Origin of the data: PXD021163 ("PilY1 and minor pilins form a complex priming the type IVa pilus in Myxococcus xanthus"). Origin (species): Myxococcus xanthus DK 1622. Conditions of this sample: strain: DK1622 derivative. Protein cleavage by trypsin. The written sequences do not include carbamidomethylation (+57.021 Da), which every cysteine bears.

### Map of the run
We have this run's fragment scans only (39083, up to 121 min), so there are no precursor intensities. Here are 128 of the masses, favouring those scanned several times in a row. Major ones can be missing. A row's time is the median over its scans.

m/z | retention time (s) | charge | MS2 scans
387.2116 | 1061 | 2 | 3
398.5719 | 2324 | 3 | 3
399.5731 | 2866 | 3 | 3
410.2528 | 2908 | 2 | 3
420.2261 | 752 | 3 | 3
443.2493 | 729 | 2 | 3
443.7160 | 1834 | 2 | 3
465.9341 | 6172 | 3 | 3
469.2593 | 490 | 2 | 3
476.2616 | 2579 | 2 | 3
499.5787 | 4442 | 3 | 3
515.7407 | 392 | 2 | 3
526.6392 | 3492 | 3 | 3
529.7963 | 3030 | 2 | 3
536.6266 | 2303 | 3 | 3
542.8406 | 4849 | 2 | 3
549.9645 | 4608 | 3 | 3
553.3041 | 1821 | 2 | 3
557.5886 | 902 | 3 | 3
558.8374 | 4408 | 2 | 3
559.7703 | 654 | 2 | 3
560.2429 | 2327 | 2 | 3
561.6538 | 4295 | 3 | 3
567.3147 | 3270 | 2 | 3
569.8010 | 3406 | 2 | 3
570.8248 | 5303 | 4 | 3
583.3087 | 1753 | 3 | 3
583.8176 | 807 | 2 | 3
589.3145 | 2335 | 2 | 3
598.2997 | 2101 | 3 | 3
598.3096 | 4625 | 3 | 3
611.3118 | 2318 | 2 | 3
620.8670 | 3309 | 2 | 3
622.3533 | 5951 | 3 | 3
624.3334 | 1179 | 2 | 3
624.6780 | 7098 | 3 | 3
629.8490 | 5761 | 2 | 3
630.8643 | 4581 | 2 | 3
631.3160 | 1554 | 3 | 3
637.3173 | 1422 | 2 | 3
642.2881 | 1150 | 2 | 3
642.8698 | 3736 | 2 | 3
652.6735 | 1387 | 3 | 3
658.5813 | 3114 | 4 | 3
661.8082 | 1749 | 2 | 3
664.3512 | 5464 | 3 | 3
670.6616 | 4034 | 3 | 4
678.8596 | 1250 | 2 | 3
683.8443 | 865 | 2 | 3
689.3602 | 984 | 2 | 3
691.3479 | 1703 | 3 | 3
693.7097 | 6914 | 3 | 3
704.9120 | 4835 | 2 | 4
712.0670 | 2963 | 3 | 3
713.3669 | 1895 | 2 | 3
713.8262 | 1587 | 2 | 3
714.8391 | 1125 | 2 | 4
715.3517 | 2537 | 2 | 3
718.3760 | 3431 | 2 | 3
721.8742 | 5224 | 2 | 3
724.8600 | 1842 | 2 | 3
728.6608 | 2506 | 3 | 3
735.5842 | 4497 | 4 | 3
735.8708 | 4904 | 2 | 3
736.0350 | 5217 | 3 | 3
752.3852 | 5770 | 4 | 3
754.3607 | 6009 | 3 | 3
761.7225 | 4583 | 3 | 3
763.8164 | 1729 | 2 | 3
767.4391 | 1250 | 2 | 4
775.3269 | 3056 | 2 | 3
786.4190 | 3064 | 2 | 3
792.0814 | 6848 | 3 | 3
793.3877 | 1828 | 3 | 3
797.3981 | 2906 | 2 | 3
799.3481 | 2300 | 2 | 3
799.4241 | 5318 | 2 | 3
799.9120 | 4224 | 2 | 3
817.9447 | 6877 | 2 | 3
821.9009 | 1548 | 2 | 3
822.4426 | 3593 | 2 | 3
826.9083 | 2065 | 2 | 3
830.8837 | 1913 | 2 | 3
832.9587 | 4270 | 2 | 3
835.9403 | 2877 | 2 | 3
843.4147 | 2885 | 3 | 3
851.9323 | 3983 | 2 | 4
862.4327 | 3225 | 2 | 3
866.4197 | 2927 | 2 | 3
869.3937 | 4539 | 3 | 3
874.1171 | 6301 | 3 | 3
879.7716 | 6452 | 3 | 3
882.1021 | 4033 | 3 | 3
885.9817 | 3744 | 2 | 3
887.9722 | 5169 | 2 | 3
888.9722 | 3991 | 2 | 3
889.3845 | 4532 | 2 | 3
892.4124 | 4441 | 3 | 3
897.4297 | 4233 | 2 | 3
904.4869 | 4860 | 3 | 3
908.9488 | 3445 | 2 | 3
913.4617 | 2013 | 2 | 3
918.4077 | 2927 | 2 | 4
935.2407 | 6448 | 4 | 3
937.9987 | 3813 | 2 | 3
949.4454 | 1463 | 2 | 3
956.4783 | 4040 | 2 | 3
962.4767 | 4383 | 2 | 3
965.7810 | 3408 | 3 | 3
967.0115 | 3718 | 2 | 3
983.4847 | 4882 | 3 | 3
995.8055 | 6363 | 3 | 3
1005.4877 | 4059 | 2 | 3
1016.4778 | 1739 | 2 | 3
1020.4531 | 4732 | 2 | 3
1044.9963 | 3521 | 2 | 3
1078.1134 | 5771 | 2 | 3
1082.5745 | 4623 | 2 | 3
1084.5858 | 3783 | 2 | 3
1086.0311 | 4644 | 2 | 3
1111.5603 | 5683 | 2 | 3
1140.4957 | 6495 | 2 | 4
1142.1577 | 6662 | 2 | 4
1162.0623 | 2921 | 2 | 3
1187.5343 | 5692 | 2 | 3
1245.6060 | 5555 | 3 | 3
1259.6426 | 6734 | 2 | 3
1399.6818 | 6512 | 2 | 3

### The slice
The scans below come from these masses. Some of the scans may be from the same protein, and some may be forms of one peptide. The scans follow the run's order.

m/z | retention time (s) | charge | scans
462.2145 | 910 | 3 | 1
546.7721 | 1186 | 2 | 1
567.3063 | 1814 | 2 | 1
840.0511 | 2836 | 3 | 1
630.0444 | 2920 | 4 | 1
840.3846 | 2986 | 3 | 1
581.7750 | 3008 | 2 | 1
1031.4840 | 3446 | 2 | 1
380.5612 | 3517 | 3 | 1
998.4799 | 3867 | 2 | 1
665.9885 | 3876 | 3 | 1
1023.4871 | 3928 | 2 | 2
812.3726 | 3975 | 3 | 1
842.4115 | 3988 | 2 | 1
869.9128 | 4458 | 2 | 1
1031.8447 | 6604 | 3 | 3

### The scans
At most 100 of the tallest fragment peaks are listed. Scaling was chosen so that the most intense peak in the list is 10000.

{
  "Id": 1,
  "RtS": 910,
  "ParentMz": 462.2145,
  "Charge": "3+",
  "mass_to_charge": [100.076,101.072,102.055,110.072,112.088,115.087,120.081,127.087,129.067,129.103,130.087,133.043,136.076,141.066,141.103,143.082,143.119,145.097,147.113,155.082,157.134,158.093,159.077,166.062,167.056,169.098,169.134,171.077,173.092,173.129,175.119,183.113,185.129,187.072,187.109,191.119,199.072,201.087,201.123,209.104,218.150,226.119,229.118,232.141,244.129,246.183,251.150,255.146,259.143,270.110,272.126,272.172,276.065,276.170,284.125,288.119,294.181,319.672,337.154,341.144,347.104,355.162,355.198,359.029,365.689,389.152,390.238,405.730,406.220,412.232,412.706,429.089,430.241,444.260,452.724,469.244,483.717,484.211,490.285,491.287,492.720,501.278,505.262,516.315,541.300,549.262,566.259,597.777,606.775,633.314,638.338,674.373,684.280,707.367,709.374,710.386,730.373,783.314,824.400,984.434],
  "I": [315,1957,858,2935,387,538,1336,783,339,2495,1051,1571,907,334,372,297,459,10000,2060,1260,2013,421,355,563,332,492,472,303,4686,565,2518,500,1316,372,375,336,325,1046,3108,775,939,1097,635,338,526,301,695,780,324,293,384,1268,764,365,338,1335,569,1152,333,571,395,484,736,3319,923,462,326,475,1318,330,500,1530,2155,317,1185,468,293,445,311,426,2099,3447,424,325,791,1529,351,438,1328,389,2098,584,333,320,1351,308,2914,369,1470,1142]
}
Identified fragments: 175.119 y1, 272.172 y2, 430.241 y4, 501.278 y5, 638.338 y6, 319.672 y6(2+), 709.374 y7, 824.400 y8, 412.706 y8(2+), 984.434 y9, 492.720 y9(2+), 549.262 y10(2+), 606.775 y11(2+), 173.092 b2, 288.119 b3, 158.093 y1-NH3, 255.146 y2-NH3, 412.232 y4-H2O, 483.717 y9-H2O(2+), 484.211 y9-NH3(2+), 155.082 b2-H2O, 270.110 b3-H2O, 145.097 a2, 101.072 internal AG-CO, 129.067 internal AG, 141.066 internal GT-H2O, 159.077 internal GT, 187.072 internal AD, 201.123 internal DL-CO, 209.104 internal AH, 229.118 internal DL, 276.065 internal CD, 347.104 internal CDA, 389.152 internal DLC, 110.072 immonium H, 112.088 immonium R-NH3, 133.043 immonium C(cam)
Best match: TADLCDAHAGTPR
P(correct): 99%

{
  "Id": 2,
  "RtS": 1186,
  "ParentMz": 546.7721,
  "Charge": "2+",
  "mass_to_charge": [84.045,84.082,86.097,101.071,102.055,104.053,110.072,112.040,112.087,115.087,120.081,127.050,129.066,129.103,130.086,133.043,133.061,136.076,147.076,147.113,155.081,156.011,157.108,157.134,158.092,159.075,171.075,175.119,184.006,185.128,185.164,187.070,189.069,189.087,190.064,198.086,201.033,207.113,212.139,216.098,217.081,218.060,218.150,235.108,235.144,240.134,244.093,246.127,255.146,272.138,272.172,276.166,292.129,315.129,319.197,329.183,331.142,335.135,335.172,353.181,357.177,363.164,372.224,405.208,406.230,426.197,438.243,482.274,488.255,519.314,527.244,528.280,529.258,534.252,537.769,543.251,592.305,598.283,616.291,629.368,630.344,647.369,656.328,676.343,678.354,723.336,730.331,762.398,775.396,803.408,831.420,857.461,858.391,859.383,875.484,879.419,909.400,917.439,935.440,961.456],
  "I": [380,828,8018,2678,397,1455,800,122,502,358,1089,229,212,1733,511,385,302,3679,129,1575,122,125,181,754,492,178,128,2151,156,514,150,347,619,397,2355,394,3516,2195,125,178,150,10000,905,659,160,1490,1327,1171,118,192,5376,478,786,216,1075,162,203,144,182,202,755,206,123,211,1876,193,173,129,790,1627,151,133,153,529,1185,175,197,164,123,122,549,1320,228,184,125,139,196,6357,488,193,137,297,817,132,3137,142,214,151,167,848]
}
Identified fragments: 147.113 y1, 218.150 y2, 319.197 y3, 406.230 y4, 519.314 y5, 647.369 y6, 762.398 y7, 875.484 y8, 438.243 y8(2+), 218.060 b2, 331.142 b3, 129.103 y1-H2O, 130.086 y1-NH3, 629.368 y6-H2O, 630.344 y6-NH3, 190.064 a2, 537.769 precursor-H2O(2+), 171.075 internal ST-H2O, 189.087 internal ST, 216.098 internal DQ-CO, 244.093 internal DQ, 329.183 internal QLS, 357.177 internal IDQ, 84.045 immonium Q-NH3, 84.082 immonium K-NH3, 86.097 immonium L/I, 101.071 immonium Q, 133.043 immonium C(cam)
Best match: GCIDQLSTAK
P(correct): 99%
Likely interfering peptide: YAGAIDDDPR (2+, m/z 546.75): 175.119 y1, 235.108 b2, 272.172 y2, 292.129 b3, 363.164 b4, 730.331 y6, 858.391 y8

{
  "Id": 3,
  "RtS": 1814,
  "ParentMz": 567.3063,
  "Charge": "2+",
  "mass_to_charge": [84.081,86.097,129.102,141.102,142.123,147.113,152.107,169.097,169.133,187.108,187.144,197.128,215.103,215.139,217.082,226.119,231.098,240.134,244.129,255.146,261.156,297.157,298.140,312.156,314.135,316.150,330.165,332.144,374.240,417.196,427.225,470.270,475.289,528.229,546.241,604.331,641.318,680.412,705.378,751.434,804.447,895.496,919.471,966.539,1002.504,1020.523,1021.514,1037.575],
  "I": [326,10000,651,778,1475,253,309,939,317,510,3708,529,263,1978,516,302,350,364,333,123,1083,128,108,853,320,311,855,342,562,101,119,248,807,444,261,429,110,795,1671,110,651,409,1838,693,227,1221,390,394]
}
Identified fragments: 147.113 y1, 261.156 y2, 374.240 y3, 475.289 y4, 604.331 y5, 705.378 y6, 804.447 y7, 919.471 y8, 1020.523 y9, 215.139 b2, 330.165 b3, 129.102 y1-H2O, 244.129 y2-NH3, 1002.504 y9-H2O, 197.128 b2-H2O, 312.156 b3-H2O, 641.318 b6-H2O, 187.144 a2, 187.108 internal DV-CO, 215.103 internal DV, 217.082 internal TD, 231.098 internal TE, 298.140 internal TDV-H2O, 314.135 internal TET-H2O, 316.150 internal TDV, 332.144 internal TET, 417.196 internal TDVT, 84.081 immonium K-NH3, 86.097 immonium L/I
Best match: ITDVTETLNK
P(correct): 99%

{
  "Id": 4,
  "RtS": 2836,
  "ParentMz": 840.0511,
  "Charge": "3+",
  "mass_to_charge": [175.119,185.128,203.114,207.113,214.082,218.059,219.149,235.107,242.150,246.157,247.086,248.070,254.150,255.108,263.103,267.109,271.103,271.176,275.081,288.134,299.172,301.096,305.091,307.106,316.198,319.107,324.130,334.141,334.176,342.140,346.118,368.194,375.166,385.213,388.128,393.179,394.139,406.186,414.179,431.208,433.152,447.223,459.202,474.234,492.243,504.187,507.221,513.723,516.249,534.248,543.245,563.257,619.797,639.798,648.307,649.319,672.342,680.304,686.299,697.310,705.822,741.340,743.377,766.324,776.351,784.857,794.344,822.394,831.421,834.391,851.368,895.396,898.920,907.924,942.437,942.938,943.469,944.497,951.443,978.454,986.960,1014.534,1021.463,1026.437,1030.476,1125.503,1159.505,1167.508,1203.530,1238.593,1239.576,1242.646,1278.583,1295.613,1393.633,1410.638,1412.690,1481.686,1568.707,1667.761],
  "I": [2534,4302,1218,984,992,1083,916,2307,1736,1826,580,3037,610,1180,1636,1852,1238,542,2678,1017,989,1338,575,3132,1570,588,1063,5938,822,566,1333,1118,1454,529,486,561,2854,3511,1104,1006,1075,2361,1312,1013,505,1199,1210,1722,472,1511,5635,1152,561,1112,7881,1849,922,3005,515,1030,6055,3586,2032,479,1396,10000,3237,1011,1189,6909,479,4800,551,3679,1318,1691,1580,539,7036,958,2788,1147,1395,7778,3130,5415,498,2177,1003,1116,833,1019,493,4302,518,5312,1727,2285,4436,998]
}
Identified fragments: 175.119 y1, 246.157 y2, 406.186 y3, 543.245 y4, 680.304 y5, 794.344 y6, 895.396 y7, 1026.437 y8, 513.723 y8(2+), 1125.503 y9, 563.257 y9(2+), 1238.593 y10, 619.797 y10(2+), 1295.613 y11, 648.307 y11(2+), 1410.638 y12, 705.822 y12(2+), 1481.686 y13, 741.340 y13(2+), 1568.707 y14, 784.857 y14(2+), 1667.761 y15, 834.391 y15(2+), 907.924 y16(2+), 951.443 y17(2+), 986.960 y18(2+), 1030.476 y19(2+), 1167.508 y22(2+), 185.128 b2, 242.150 b3, 299.172 b4, 459.202 b5, 851.368 b9, 1393.633 b15, 1278.583 y11-NH3, 639.798 y11-NH3(2+), 697.310 y12-NH3(2+), 898.920 y16-H2O(2+), 942.437 y17-H2O(2+), 978.454 y18-NH3(2+), 1021.463 y19-H2O(2+), 686.299 b8-H2O, 271.176 a4, 431.208 a5, 207.113 internal SF-CO, 218.059 internal GC, 235.107 internal SF, 248.070 internal CS, 275.081 internal GGC, 301.096 internal CSA-H2O, 305.091 internal GCS, 319.107 internal CSA, 334.176 internal SFV, 346.118 internal AGGC, 393.179 internal SASF, 942.938 y17-H2O(2+) M+1
Best match: LAGGCSASFVSAN[Deamidated]GLVMTNHHCAR
P(correct): 99%

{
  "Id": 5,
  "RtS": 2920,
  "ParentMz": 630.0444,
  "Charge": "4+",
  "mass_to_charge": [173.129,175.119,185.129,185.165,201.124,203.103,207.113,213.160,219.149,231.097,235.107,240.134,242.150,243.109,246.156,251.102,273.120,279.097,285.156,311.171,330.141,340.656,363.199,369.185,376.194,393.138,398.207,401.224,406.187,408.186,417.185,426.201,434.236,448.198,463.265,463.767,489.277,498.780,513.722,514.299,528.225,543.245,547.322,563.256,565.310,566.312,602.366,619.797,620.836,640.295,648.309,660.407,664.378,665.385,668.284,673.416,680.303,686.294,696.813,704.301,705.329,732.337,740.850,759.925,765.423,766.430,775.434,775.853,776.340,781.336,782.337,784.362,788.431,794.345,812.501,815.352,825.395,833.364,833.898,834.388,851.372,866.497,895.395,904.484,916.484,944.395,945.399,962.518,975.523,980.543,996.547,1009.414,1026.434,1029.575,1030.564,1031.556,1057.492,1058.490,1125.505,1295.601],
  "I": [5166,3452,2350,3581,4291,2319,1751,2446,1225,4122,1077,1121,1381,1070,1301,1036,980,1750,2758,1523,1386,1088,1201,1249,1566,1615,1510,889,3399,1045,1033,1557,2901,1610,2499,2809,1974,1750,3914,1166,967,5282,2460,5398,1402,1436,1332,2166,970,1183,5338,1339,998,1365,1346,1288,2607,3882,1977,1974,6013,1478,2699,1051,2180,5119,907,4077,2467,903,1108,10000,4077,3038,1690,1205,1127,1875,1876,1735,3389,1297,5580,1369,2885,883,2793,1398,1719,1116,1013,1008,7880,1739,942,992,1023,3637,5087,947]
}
Against scan 4, this peptide measures about 0.98 Da lighter. Shared peaks include that scan's y7, y8, y8(2+), y9, y9(2+), y10(2+), y11 and y11(2+). Moved by the same mass, divided by the ion's charge: that scan's y12(2+) to 705.329, y13(2+) to 740.850, y14(2+) to 784.362, y15(2+) to 833.898.
Identified fragments: 175.119 y1, 246.156 y2, 406.187 y3, 543.245 y4, 680.303 y5, 340.656 y5(2+), 794.345 y6, 895.395 y7, 448.198 y7(2+), 1026.434 y8, 513.722 y8(2+), 1125.505 y9, 563.256 y9(2+), 619.797 y10(2+), 1295.601 y11, 648.309 y11(2+), 705.329 y12(2+), 740.850 y13(2+), 784.362 y14(2+), 833.898 y15(2+), 185.129 b2, 242.150 b3, 704.301 b8, 851.372 b9, 1009.414 y8-NH3, 696.813 y12-NH3(2+), 732.337 y13-NH3(2+), 775.853 y14-NH3(2+), 528.225 b6-H2O, 686.294 b8-H2O, 833.364 b9-H2O, 185.165 internal LV-CO, 207.113 internal SF-CO, 213.160 internal LV, 235.107 internal SF, 243.109 internal ANG, 273.120 internal SAN, 285.156 internal NGL, 330.141 internal SANG, 401.224 internal GLVM
Best match: LAGGCSASFVSANGLVMTNHHCAR
P(correct): 99%
Likely interfering peptide: TELQDAILSNR (2+, m/z 630.33): 231.097 b2, 376.194 y3, 489.277 y4, 602.366 y5, 788.431 y7, 916.484 y8, 1029.575 y9

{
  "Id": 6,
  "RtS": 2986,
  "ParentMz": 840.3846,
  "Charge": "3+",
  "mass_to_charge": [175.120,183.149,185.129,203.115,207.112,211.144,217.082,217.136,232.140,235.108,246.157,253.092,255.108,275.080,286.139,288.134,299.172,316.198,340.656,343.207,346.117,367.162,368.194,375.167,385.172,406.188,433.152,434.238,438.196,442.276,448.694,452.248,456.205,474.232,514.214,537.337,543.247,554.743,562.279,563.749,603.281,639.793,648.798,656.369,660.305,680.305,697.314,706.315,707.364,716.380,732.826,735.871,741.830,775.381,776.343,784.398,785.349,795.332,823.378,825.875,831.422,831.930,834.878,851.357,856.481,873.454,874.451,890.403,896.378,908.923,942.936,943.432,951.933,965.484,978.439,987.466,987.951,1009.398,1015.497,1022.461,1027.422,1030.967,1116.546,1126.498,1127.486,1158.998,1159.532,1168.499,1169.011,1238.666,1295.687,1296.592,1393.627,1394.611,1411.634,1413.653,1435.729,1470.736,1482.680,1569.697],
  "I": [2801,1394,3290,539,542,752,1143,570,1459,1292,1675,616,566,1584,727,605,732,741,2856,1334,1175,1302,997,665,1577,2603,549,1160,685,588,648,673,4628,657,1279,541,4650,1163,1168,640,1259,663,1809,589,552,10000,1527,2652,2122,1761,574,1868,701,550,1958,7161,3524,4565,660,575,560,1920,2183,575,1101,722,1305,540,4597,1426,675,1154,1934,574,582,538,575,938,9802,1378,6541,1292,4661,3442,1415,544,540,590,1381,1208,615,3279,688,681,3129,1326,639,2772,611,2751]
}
Identified fragments: 175.120 y1, 246.157 y2, 406.188 y3, 543.247 y4, 680.305 y5, 340.656 y5(2+), 795.332 y6, 896.378 y7, 448.694 y7(2+), 1027.422 y8, 514.214 y8(2+), 1126.498 y9, 563.749 y9(2+), 1296.592 y11, 648.798 y11(2+), 185.129 b2, 299.172 b4, 554.743 y9-H2O(2+), 639.793 y11-H2O(2+), 697.314 y12-NH3(2+), 732.826 y13-NH3(2+), 776.343 y14-NH3(2+), 825.875 y15-NH3(2+), 942.936 y17-NH3(2+), 1158.998 y22-NH3(2+), 275.080 internal GGC, 346.117 internal AGGC, 943.432 y17-NH3(2+) M+1
Best match: LAGGCSASFVSANGLVMTN[Deamidated]HHCAR selected as M+1
P(correct): 85%
Alternatives: other (15%)

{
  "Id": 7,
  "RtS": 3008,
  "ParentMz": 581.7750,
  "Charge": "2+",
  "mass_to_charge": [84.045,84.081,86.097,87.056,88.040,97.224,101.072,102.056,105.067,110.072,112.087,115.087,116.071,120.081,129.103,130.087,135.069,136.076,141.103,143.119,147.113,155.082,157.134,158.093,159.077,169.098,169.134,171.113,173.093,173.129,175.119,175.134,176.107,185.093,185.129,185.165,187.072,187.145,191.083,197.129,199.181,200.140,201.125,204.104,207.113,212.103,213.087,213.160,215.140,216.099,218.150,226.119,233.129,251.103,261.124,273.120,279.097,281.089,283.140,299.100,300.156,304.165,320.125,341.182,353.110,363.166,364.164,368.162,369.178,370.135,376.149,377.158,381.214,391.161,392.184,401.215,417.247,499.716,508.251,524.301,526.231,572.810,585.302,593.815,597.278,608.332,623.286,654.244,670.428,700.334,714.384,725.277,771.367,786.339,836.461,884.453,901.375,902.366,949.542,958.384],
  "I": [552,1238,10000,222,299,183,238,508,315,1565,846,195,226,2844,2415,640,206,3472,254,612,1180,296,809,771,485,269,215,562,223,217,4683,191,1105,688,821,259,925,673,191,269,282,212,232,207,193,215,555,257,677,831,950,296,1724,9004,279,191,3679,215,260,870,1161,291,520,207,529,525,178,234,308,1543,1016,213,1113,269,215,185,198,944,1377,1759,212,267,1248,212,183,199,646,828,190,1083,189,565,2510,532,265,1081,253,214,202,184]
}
Identified fragments: 147.113 y1, 218.150 y2, 381.214 y3, 585.302 y5, 700.334 y6, 771.367 y7, 884.453 y8, 279.097 b2, 392.184 b3, 129.103 y1-H2O, 130.087 y1-NH3, 200.140 y2-H2O, 201.125 y2-NH3, 88.040 a1, 251.103 a2, 157.134 internal IA-CO, 159.077 internal AN[Deamidated]-CO, 185.129 internal IA, 187.072 internal AN[Deamidated], 300.156 internal IAN[Deamidated], 320.125 internal N[Deamidated]GF, 368.162 internal GFY, 391.161 internal AN[Deamidated]GF, 84.081 immonium K-NH3, 86.097 immonium L/I, 120.081 immonium F, 136.076 immonium Y
Best match: DYIAN[Deamidated]GFYAK
P(correct): 99%

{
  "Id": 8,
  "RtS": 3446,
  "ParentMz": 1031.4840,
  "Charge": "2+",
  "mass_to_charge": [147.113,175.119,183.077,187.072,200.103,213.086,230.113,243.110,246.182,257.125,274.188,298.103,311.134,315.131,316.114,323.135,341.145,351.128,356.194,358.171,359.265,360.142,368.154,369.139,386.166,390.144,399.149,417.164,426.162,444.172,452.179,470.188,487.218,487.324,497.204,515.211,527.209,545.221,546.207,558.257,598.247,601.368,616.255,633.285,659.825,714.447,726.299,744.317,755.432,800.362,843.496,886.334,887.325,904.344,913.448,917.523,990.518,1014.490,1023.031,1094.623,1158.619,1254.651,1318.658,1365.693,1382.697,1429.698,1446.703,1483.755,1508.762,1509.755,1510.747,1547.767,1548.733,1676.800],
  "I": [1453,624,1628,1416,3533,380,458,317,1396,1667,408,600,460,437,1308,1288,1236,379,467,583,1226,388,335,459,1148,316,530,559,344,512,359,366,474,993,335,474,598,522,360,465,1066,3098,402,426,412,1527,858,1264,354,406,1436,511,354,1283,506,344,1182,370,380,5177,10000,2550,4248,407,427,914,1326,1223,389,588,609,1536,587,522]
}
Identified fragments: 147.113 y1, 246.182 y2, 359.265 y3, 487.324 y4, 601.368 y5, 714.447 y6, 843.496 y7, 990.518 y8, 1158.619 y10, 1318.658 y11, 659.825 y11(2+), 1446.703 y12, 1547.767 y13, 1676.800 y14, 200.103 b2, 257.125 b3, 386.166 b4, 515.211 b5, 616.255 b6, 744.317 b7, 904.344 b8, 1094.623 y10-CH4SO, 1254.651 y11-CH4SO, 1429.698 y12-NH3, 1483.755 y13-CH4SO, 183.077 b2-NH3, 368.154 b4-H2O, 369.139 b4-NH3, 497.204 b5-H2O, 598.247 b6-H2O, 726.299 b7-H2O, 886.334 b8-H2O, 887.325 b8-NH3, 358.171 a4, 487.218 a5, 187.072 internal GE, 230.113 internal TQ, 243.110 internal NQ, 298.103 internal GEE-H2O, 315.131 internal QGE, 316.114 internal GEE, 356.194 internal INQ, 360.142 internal EET, 390.144 internal TQC, 417.164 internal GEET, 444.172 internal QGEE, 558.257 internal PAM[Oxidation]EI
Best match: AQGEETQCPAM[Oxidation]EINQLVK
P(correct): 99%

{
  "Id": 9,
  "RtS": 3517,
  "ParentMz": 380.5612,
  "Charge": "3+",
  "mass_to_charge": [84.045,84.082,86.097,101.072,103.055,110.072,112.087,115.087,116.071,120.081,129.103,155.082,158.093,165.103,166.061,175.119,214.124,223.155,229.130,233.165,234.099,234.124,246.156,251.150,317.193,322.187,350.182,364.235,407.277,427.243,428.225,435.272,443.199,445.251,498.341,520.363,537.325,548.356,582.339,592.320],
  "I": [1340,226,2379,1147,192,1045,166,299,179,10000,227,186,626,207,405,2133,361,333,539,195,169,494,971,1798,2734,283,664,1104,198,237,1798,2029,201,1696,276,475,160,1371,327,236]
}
Identified fragments: 175.119 y1, 246.156 y2, 317.193 y3, 445.251 y4, 592.320 y5, 251.150 b2, 364.235 b3, 435.272 b4, 548.356 b5, 158.093 y1-NH3, 229.130 y2-NH3, 427.243 y4-H2O, 428.225 y4-NH3, 223.155 a2, 407.277 a4, 520.363 a5, 322.187 internal HLA, 84.045 immonium Q-NH3, 86.097 immonium L/I, 101.072 immonium Q, 110.072 immonium H, 112.087 immonium R-NH3, 120.081 immonium F
Best match: IHLALFQAAR
P(correct): 99%

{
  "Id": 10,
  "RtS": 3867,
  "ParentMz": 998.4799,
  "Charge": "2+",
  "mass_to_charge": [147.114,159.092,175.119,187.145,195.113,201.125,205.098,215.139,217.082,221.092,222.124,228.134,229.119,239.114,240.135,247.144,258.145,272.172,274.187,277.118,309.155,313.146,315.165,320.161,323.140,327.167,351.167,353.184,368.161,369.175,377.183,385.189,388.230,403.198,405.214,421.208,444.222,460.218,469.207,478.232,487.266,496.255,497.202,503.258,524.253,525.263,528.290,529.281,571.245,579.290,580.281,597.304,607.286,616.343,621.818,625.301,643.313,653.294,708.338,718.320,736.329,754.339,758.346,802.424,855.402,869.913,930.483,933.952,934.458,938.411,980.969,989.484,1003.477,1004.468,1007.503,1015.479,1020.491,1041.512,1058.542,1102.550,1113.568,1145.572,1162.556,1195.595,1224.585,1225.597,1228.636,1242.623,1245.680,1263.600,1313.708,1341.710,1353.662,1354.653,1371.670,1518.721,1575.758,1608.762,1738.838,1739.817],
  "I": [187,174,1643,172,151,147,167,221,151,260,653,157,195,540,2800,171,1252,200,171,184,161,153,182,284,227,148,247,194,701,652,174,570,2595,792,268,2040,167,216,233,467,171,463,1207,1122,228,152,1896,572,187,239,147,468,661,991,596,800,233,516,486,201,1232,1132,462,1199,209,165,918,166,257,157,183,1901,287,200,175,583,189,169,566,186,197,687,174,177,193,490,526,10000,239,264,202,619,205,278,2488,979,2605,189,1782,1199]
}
Identified fragments: 175.119 y1, 274.187 y2, 388.230 y3, 503.258 y4, 616.343 y5, 802.424 y6, 930.483 y7, 1058.542 y8, 1145.572 y9, 1242.623 y10, 621.818 y10(2+), 1371.670 y11, 1518.721 y12, 1575.758 y13, 1738.838 y14, 869.913 y14(2+), 933.952 y15(2+), 258.145 b2, 421.208 b3, 478.232 b4, 625.301 b5, 754.339 b6, 1041.512 y8-NH3, 1225.597 y10-NH3, 1353.662 y11-H2O, 1354.653 y11-NH3, 240.135 b2-H2O, 403.198 b3-H2O, 460.218 b4-H2O, 607.286 b5-H2O, 736.329 b6-H2O, 597.304 a5, 989.484 precursor-H2O(2+), 201.125 internal LD-CO, 205.098 internal GF, 221.092 internal YG, 229.119 internal LD, 277.118 internal FE, 368.161 internal YGF, 496.255 internal KYGF, 497.202 internal YGFE, 159.092 immonium W, 934.458 y15(2+) M+1
Best match: EKYGFEPSQQWLDNVR
P(correct): 99%

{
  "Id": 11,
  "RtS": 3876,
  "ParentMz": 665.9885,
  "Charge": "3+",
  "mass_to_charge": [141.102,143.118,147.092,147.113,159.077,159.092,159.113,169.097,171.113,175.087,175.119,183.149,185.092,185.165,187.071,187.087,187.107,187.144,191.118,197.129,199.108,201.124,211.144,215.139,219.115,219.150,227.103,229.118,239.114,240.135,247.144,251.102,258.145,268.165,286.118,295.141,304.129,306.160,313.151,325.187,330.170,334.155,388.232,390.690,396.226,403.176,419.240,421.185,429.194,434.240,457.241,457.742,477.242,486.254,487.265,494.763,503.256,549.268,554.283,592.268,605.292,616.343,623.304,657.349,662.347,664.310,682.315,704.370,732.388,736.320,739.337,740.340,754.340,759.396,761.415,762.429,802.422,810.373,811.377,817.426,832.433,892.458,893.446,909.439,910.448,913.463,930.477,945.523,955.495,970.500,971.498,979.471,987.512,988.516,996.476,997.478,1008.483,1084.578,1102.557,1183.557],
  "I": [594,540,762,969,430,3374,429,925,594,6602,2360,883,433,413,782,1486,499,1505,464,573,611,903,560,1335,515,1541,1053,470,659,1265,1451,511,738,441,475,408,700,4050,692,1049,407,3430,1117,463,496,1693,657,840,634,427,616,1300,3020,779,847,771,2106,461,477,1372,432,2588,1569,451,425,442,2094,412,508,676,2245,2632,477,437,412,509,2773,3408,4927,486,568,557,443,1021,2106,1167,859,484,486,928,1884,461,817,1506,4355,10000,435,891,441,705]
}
Same neutral mass as scan 10, at another charge and at about the same time. The peaks in common include that scan's b2, b6, y1, y3, y4, y5, y6 and y7.
Identified fragments: 175.119 y1, 388.232 y3, 503.256 y4, 616.343 y5, 802.422 y6, 930.477 y7, 258.145 b2, 313.151 b5(2+), 754.340 b6, 913.463 y7-NH3, 240.135 b2-H2O, 159.092 immonium W
Best match: EKYGFEPSQQWLDNVR
P(correct): 99%

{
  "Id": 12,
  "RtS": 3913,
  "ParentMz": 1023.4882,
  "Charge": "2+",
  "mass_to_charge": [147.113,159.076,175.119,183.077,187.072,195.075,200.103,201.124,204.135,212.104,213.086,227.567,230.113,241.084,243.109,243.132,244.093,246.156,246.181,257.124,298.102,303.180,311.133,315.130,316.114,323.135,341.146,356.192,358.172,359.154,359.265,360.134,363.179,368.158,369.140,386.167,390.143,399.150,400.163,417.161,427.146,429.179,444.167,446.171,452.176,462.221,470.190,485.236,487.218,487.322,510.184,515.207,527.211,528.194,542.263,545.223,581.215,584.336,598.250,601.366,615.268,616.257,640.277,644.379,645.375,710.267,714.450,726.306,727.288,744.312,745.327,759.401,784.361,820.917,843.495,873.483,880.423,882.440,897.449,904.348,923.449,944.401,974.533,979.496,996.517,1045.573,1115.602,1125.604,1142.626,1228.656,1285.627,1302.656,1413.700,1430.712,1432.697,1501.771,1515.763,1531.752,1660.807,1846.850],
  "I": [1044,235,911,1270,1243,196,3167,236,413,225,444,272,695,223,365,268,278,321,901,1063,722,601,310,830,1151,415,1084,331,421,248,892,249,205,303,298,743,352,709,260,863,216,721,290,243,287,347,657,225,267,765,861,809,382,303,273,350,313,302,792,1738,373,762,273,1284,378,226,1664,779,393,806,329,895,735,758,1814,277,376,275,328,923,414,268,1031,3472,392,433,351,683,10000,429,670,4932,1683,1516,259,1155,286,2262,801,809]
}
Relative to scan 8, the neutral mass is about 15.99 Da lighter. The peaks in common include that scan's b8, y1, y2, y3, y4, y5, y6 and y7. Moved by the same mass: that scan's y8 to 974.533, y10 to 1142.626, y11 to 1302.656, y12 to 1430.712, y13 to 1531.752.
Identified fragments: 147.113 y1, 246.181 y2, 359.265 y3, 487.322 y4, 601.366 y5, 714.450 y6, 843.495 y7, 974.533 y8, 1045.573 y9, 1142.626 y10, 1302.656 y11, 1430.712 y12, 1531.752 y13, 1660.807 y14, 1846.850 y16, 200.103 b2, 257.124 b3, 386.167 b4, 515.207 b5, 616.257 b6, 744.312 b7, 904.348 b8, 584.336 y5-NH3, 1125.604 y10-NH3, 1285.627 y11-NH3, 1413.700 y12-NH3, 183.077 b2-NH3, 368.158 b4-H2O, 369.140 b4-NH3, 598.250 b6-H2O, 726.306 b7-H2O, 727.288 b7-NH3, 358.172 a4, 159.076 internal GE-CO, 187.072 internal GE, 212.104 internal TQ-H2O, 230.113 internal TQ, 243.109 internal NQ, 243.132 internal EI, 298.102 internal GEE-H2O, 315.130 internal QGE, 316.114 internal GEE, 341.146 internal ETQ-H2O, 356.192 internal INQ, 359.154 internal ETQ, 390.143 internal TQC, 417.161 internal GEET, 429.179 internal PAME, 485.236 internal EINQ, 542.263 internal PAMEI
Best match: AQGEETQCPAMEINQLVK
P(correct): 99%

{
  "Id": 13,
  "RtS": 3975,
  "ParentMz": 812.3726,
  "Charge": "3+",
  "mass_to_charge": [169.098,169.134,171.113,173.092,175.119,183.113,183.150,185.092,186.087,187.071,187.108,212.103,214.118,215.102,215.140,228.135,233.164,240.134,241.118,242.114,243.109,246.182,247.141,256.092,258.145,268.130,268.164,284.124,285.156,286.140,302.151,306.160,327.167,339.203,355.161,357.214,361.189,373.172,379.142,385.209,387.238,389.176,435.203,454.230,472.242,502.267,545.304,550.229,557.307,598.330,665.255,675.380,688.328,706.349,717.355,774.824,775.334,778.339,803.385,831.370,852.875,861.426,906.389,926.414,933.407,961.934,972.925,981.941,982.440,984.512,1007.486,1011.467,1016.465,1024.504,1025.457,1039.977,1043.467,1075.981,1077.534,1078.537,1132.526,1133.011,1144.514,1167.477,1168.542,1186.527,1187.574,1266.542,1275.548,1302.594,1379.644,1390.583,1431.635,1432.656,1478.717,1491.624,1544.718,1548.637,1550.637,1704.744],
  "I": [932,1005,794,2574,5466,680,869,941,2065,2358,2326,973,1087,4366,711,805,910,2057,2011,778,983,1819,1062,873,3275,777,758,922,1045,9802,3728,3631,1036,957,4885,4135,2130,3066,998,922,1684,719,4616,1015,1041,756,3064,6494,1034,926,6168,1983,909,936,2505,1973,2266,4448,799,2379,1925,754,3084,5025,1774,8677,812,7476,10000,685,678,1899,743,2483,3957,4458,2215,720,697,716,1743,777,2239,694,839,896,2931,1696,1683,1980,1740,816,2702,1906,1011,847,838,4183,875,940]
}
Identified fragments: no ion series assigned
Best match: unknown
A peptide near this m/z would explain some peaks: ATGQGVAFCIEDYYADRGESVK (3+, m/z 812.71): 173.092 b2, 246.182 y2, 675.380 y6, 1024.504 y9, 1187.574 y10, 1302.594 y11, 1431.635 y12, 1544.718 y13, 1704.744 y14

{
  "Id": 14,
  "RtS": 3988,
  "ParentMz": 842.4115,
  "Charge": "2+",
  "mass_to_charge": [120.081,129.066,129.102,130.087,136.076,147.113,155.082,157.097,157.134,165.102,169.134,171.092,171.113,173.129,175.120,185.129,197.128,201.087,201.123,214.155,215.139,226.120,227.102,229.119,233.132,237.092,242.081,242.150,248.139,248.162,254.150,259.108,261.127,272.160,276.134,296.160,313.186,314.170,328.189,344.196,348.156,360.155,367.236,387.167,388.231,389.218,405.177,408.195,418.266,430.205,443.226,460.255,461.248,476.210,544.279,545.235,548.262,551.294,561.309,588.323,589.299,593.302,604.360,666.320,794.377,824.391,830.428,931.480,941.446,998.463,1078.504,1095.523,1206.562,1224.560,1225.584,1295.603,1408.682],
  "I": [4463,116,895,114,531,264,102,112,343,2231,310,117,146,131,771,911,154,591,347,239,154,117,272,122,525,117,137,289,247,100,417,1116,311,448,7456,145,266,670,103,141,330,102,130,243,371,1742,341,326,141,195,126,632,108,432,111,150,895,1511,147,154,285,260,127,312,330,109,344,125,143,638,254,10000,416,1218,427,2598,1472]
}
Identified fragments: 175.120 y1, 388.231 y4, 551.294 y5, 666.320 y6, 794.377 y7, 941.446 y8, 998.463 y9, 1095.523 y10, 548.262 y10(2+), 1224.560 y11, 1295.603 y12, 1408.682 y13, 276.134 b2, 389.218 b3, 460.255 b4, 589.299 b5, 1078.504 y10-NH3, 1206.562 y11-H2O, 259.108 b2-NH3, 443.226 b4-NH3, 248.139 a2, 129.102 internal GV-CO, 155.082 internal PG, 157.097 internal GV, 157.134 internal IA-CO, 185.129 internal IA, 201.087 internal AE, 214.155 internal QI-CO, 227.102 internal EP, 242.150 internal QI, 296.160 internal IAE-H2O, 313.186 internal QIA, 314.170 internal IAE, 430.205 internal PGFQ, 545.235 internal PGFQD, 120.081 immonium F, 136.076 immonium Y
Best match: FQIAEPGFQDYGGVR
P(correct): 99%

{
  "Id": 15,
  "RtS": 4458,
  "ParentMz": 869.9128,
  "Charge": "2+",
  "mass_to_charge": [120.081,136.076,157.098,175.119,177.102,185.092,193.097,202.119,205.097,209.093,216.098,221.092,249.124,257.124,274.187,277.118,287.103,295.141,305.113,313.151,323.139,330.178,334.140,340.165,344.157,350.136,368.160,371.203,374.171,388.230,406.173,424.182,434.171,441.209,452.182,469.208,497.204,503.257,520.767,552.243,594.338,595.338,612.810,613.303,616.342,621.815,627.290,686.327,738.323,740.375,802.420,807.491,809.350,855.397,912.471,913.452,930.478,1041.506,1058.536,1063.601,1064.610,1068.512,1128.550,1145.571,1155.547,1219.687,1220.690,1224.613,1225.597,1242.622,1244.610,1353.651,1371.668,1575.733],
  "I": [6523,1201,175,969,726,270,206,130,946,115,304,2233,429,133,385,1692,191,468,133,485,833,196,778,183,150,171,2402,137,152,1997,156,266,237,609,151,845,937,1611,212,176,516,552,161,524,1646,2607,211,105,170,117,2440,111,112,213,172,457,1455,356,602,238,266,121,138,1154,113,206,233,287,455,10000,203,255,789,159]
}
Against scan 11, this peptide measures about 257.13 Da lighter. Shared peaks include scan 11's y1, y3, y4, y5, y6 and y7. Moved by the same mass: that scan's b6 to 497.204 (b4 here).
Identified fragments: 175.119 y1, 274.187 y2, 388.230 y3, 503.257 y4, 616.342 y5, 802.420 y6, 930.478 y7, 1058.536 y8, 1145.571 y9, 1242.622 y10, 621.815 y10(2+), 1371.668 y11, 221.092 b2, 368.160 b3, 497.204 b4, 809.350 b7, 371.203 y3-NH3, 912.471 y7-H2O, 913.452 y7-NH3, 1041.506 y8-NH3, 520.767 y8-H2O(2+), 1128.550 y9-NH3, 1224.613 y10-H2O, 1225.597 y10-NH3, 612.810 y10-H2O(2+), 613.303 y10-NH3(2+), 1353.651 y11-H2O, 193.097 a2, 340.165 a3, 469.208 a4, 157.098 internal PS-CO, 177.102 internal GF-CO, 185.092 internal PS, 205.097 internal GF, 216.098 internal SQ, 249.124 internal FE-CO, 257.124 internal QQ, 277.118 internal FE, 295.141 internal PSQ-H2O, 313.151 internal PSQ, 334.140 internal GFE, 344.157 internal SQQ, 374.171 internal FEP, 441.209 internal PSQQ, 627.290 internal PSQQW, 740.375 internal PSQQWL, 120.081 immonium F, 136.076 immonium Y
Best match: YGFEPSQQWLDNVR
P(correct): 99%

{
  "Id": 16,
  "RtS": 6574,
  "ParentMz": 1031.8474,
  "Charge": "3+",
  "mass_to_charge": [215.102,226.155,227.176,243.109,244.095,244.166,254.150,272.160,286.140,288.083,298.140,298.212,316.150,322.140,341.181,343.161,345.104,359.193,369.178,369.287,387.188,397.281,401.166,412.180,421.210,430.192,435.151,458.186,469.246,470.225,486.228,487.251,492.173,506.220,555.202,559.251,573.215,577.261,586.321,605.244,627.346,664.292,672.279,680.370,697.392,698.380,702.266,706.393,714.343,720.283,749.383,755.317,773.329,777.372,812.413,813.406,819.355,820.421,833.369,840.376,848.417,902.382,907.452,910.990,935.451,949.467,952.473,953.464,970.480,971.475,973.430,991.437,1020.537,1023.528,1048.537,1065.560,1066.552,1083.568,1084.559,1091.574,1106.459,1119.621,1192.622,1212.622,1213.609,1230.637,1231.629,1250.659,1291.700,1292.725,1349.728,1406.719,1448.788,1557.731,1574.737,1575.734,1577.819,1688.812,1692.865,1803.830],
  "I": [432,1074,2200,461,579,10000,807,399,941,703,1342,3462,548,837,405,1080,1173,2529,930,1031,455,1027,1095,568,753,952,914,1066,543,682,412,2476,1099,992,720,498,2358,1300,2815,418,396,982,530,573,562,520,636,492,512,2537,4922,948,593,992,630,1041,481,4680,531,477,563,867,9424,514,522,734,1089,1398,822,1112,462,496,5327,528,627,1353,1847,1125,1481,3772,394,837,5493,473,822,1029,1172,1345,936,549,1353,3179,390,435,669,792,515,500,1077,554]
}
Identified fragments: no ion series assigned
Best match: unidentified

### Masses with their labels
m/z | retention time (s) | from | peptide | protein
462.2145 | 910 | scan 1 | TADLCDAHAGTPR | 4-hydroxy-4-methyl-2-oxoglutarate aldolase (Q1DFB2)
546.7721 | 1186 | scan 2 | GCIDQLSTAK | Dipeptidyl-peptidase (Q1D5W7)
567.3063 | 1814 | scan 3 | ITDVTETLNK | Dipeptidyl-peptidase (Q1D5W7)
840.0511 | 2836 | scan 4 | LAGGCSASFVSAN[Deamidated]GLVMTNHHCAR | Dipeptidyl-peptidase (Q1D5W7)
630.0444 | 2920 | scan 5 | LAGGCSASFVSANGLVMTNHHCAR | Dipeptidyl-peptidase (Q1D5W7)
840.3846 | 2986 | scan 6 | LAGGCSASFVSANGLVMTN[Deamidated]HHCAR selected as M+1 | Dipeptidyl-peptidase (Q1D5W7)
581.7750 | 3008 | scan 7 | DYIAN[Deamidated]GFYAK | Dipeptidyl-peptidase (Q1D5W7)
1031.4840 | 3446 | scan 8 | AQGEETQCPAM[Oxidation]EINQLVK | Dipeptidyl-peptidase (Q1D5W7)
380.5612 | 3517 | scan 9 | IHLALFQAAR | DUF547 domain-containing protein (Q1CYB1)
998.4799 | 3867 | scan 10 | EKYGFEPSQQWLDNVR | Dipeptidyl-peptidase (Q1D5W7)
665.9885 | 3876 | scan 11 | EKYGFEPSQQWLDNVR | Dipeptidyl-peptidase (Q1D5W7)
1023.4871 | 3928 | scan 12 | AQGEETQCPAMEINQLVK | Dipeptidyl-peptidase (Q1D5W7)
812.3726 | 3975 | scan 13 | unlabelled | -
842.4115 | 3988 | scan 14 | FQIAEPGFQDYGGVR | 4-hydroxy-4-methyl-2-oxoglutarate aldolase (Q1DFB2)
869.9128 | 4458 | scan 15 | YGFEPSQQWLDNVR | Dipeptidyl-peptidase (Q1D5W7)
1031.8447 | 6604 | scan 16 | unlabelled | -

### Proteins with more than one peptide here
- Scans 1 and 14: 2 peptides of 4-hydroxy-4-methyl-2-oxoglutarate aldolase (MXAN_0390, Q1DFB2). These scans cover residues 9-36 of its 165 residues.
- Scans 2, 3, 4, 5, 6, 7, 8, 10, 11, 12 and 15: 7 peptides of Dipeptidyl-peptidase (MXAN_3774, Q1D5W7). These scans cover residues 52-67, 73-106 and 108-145 of its 714 residues.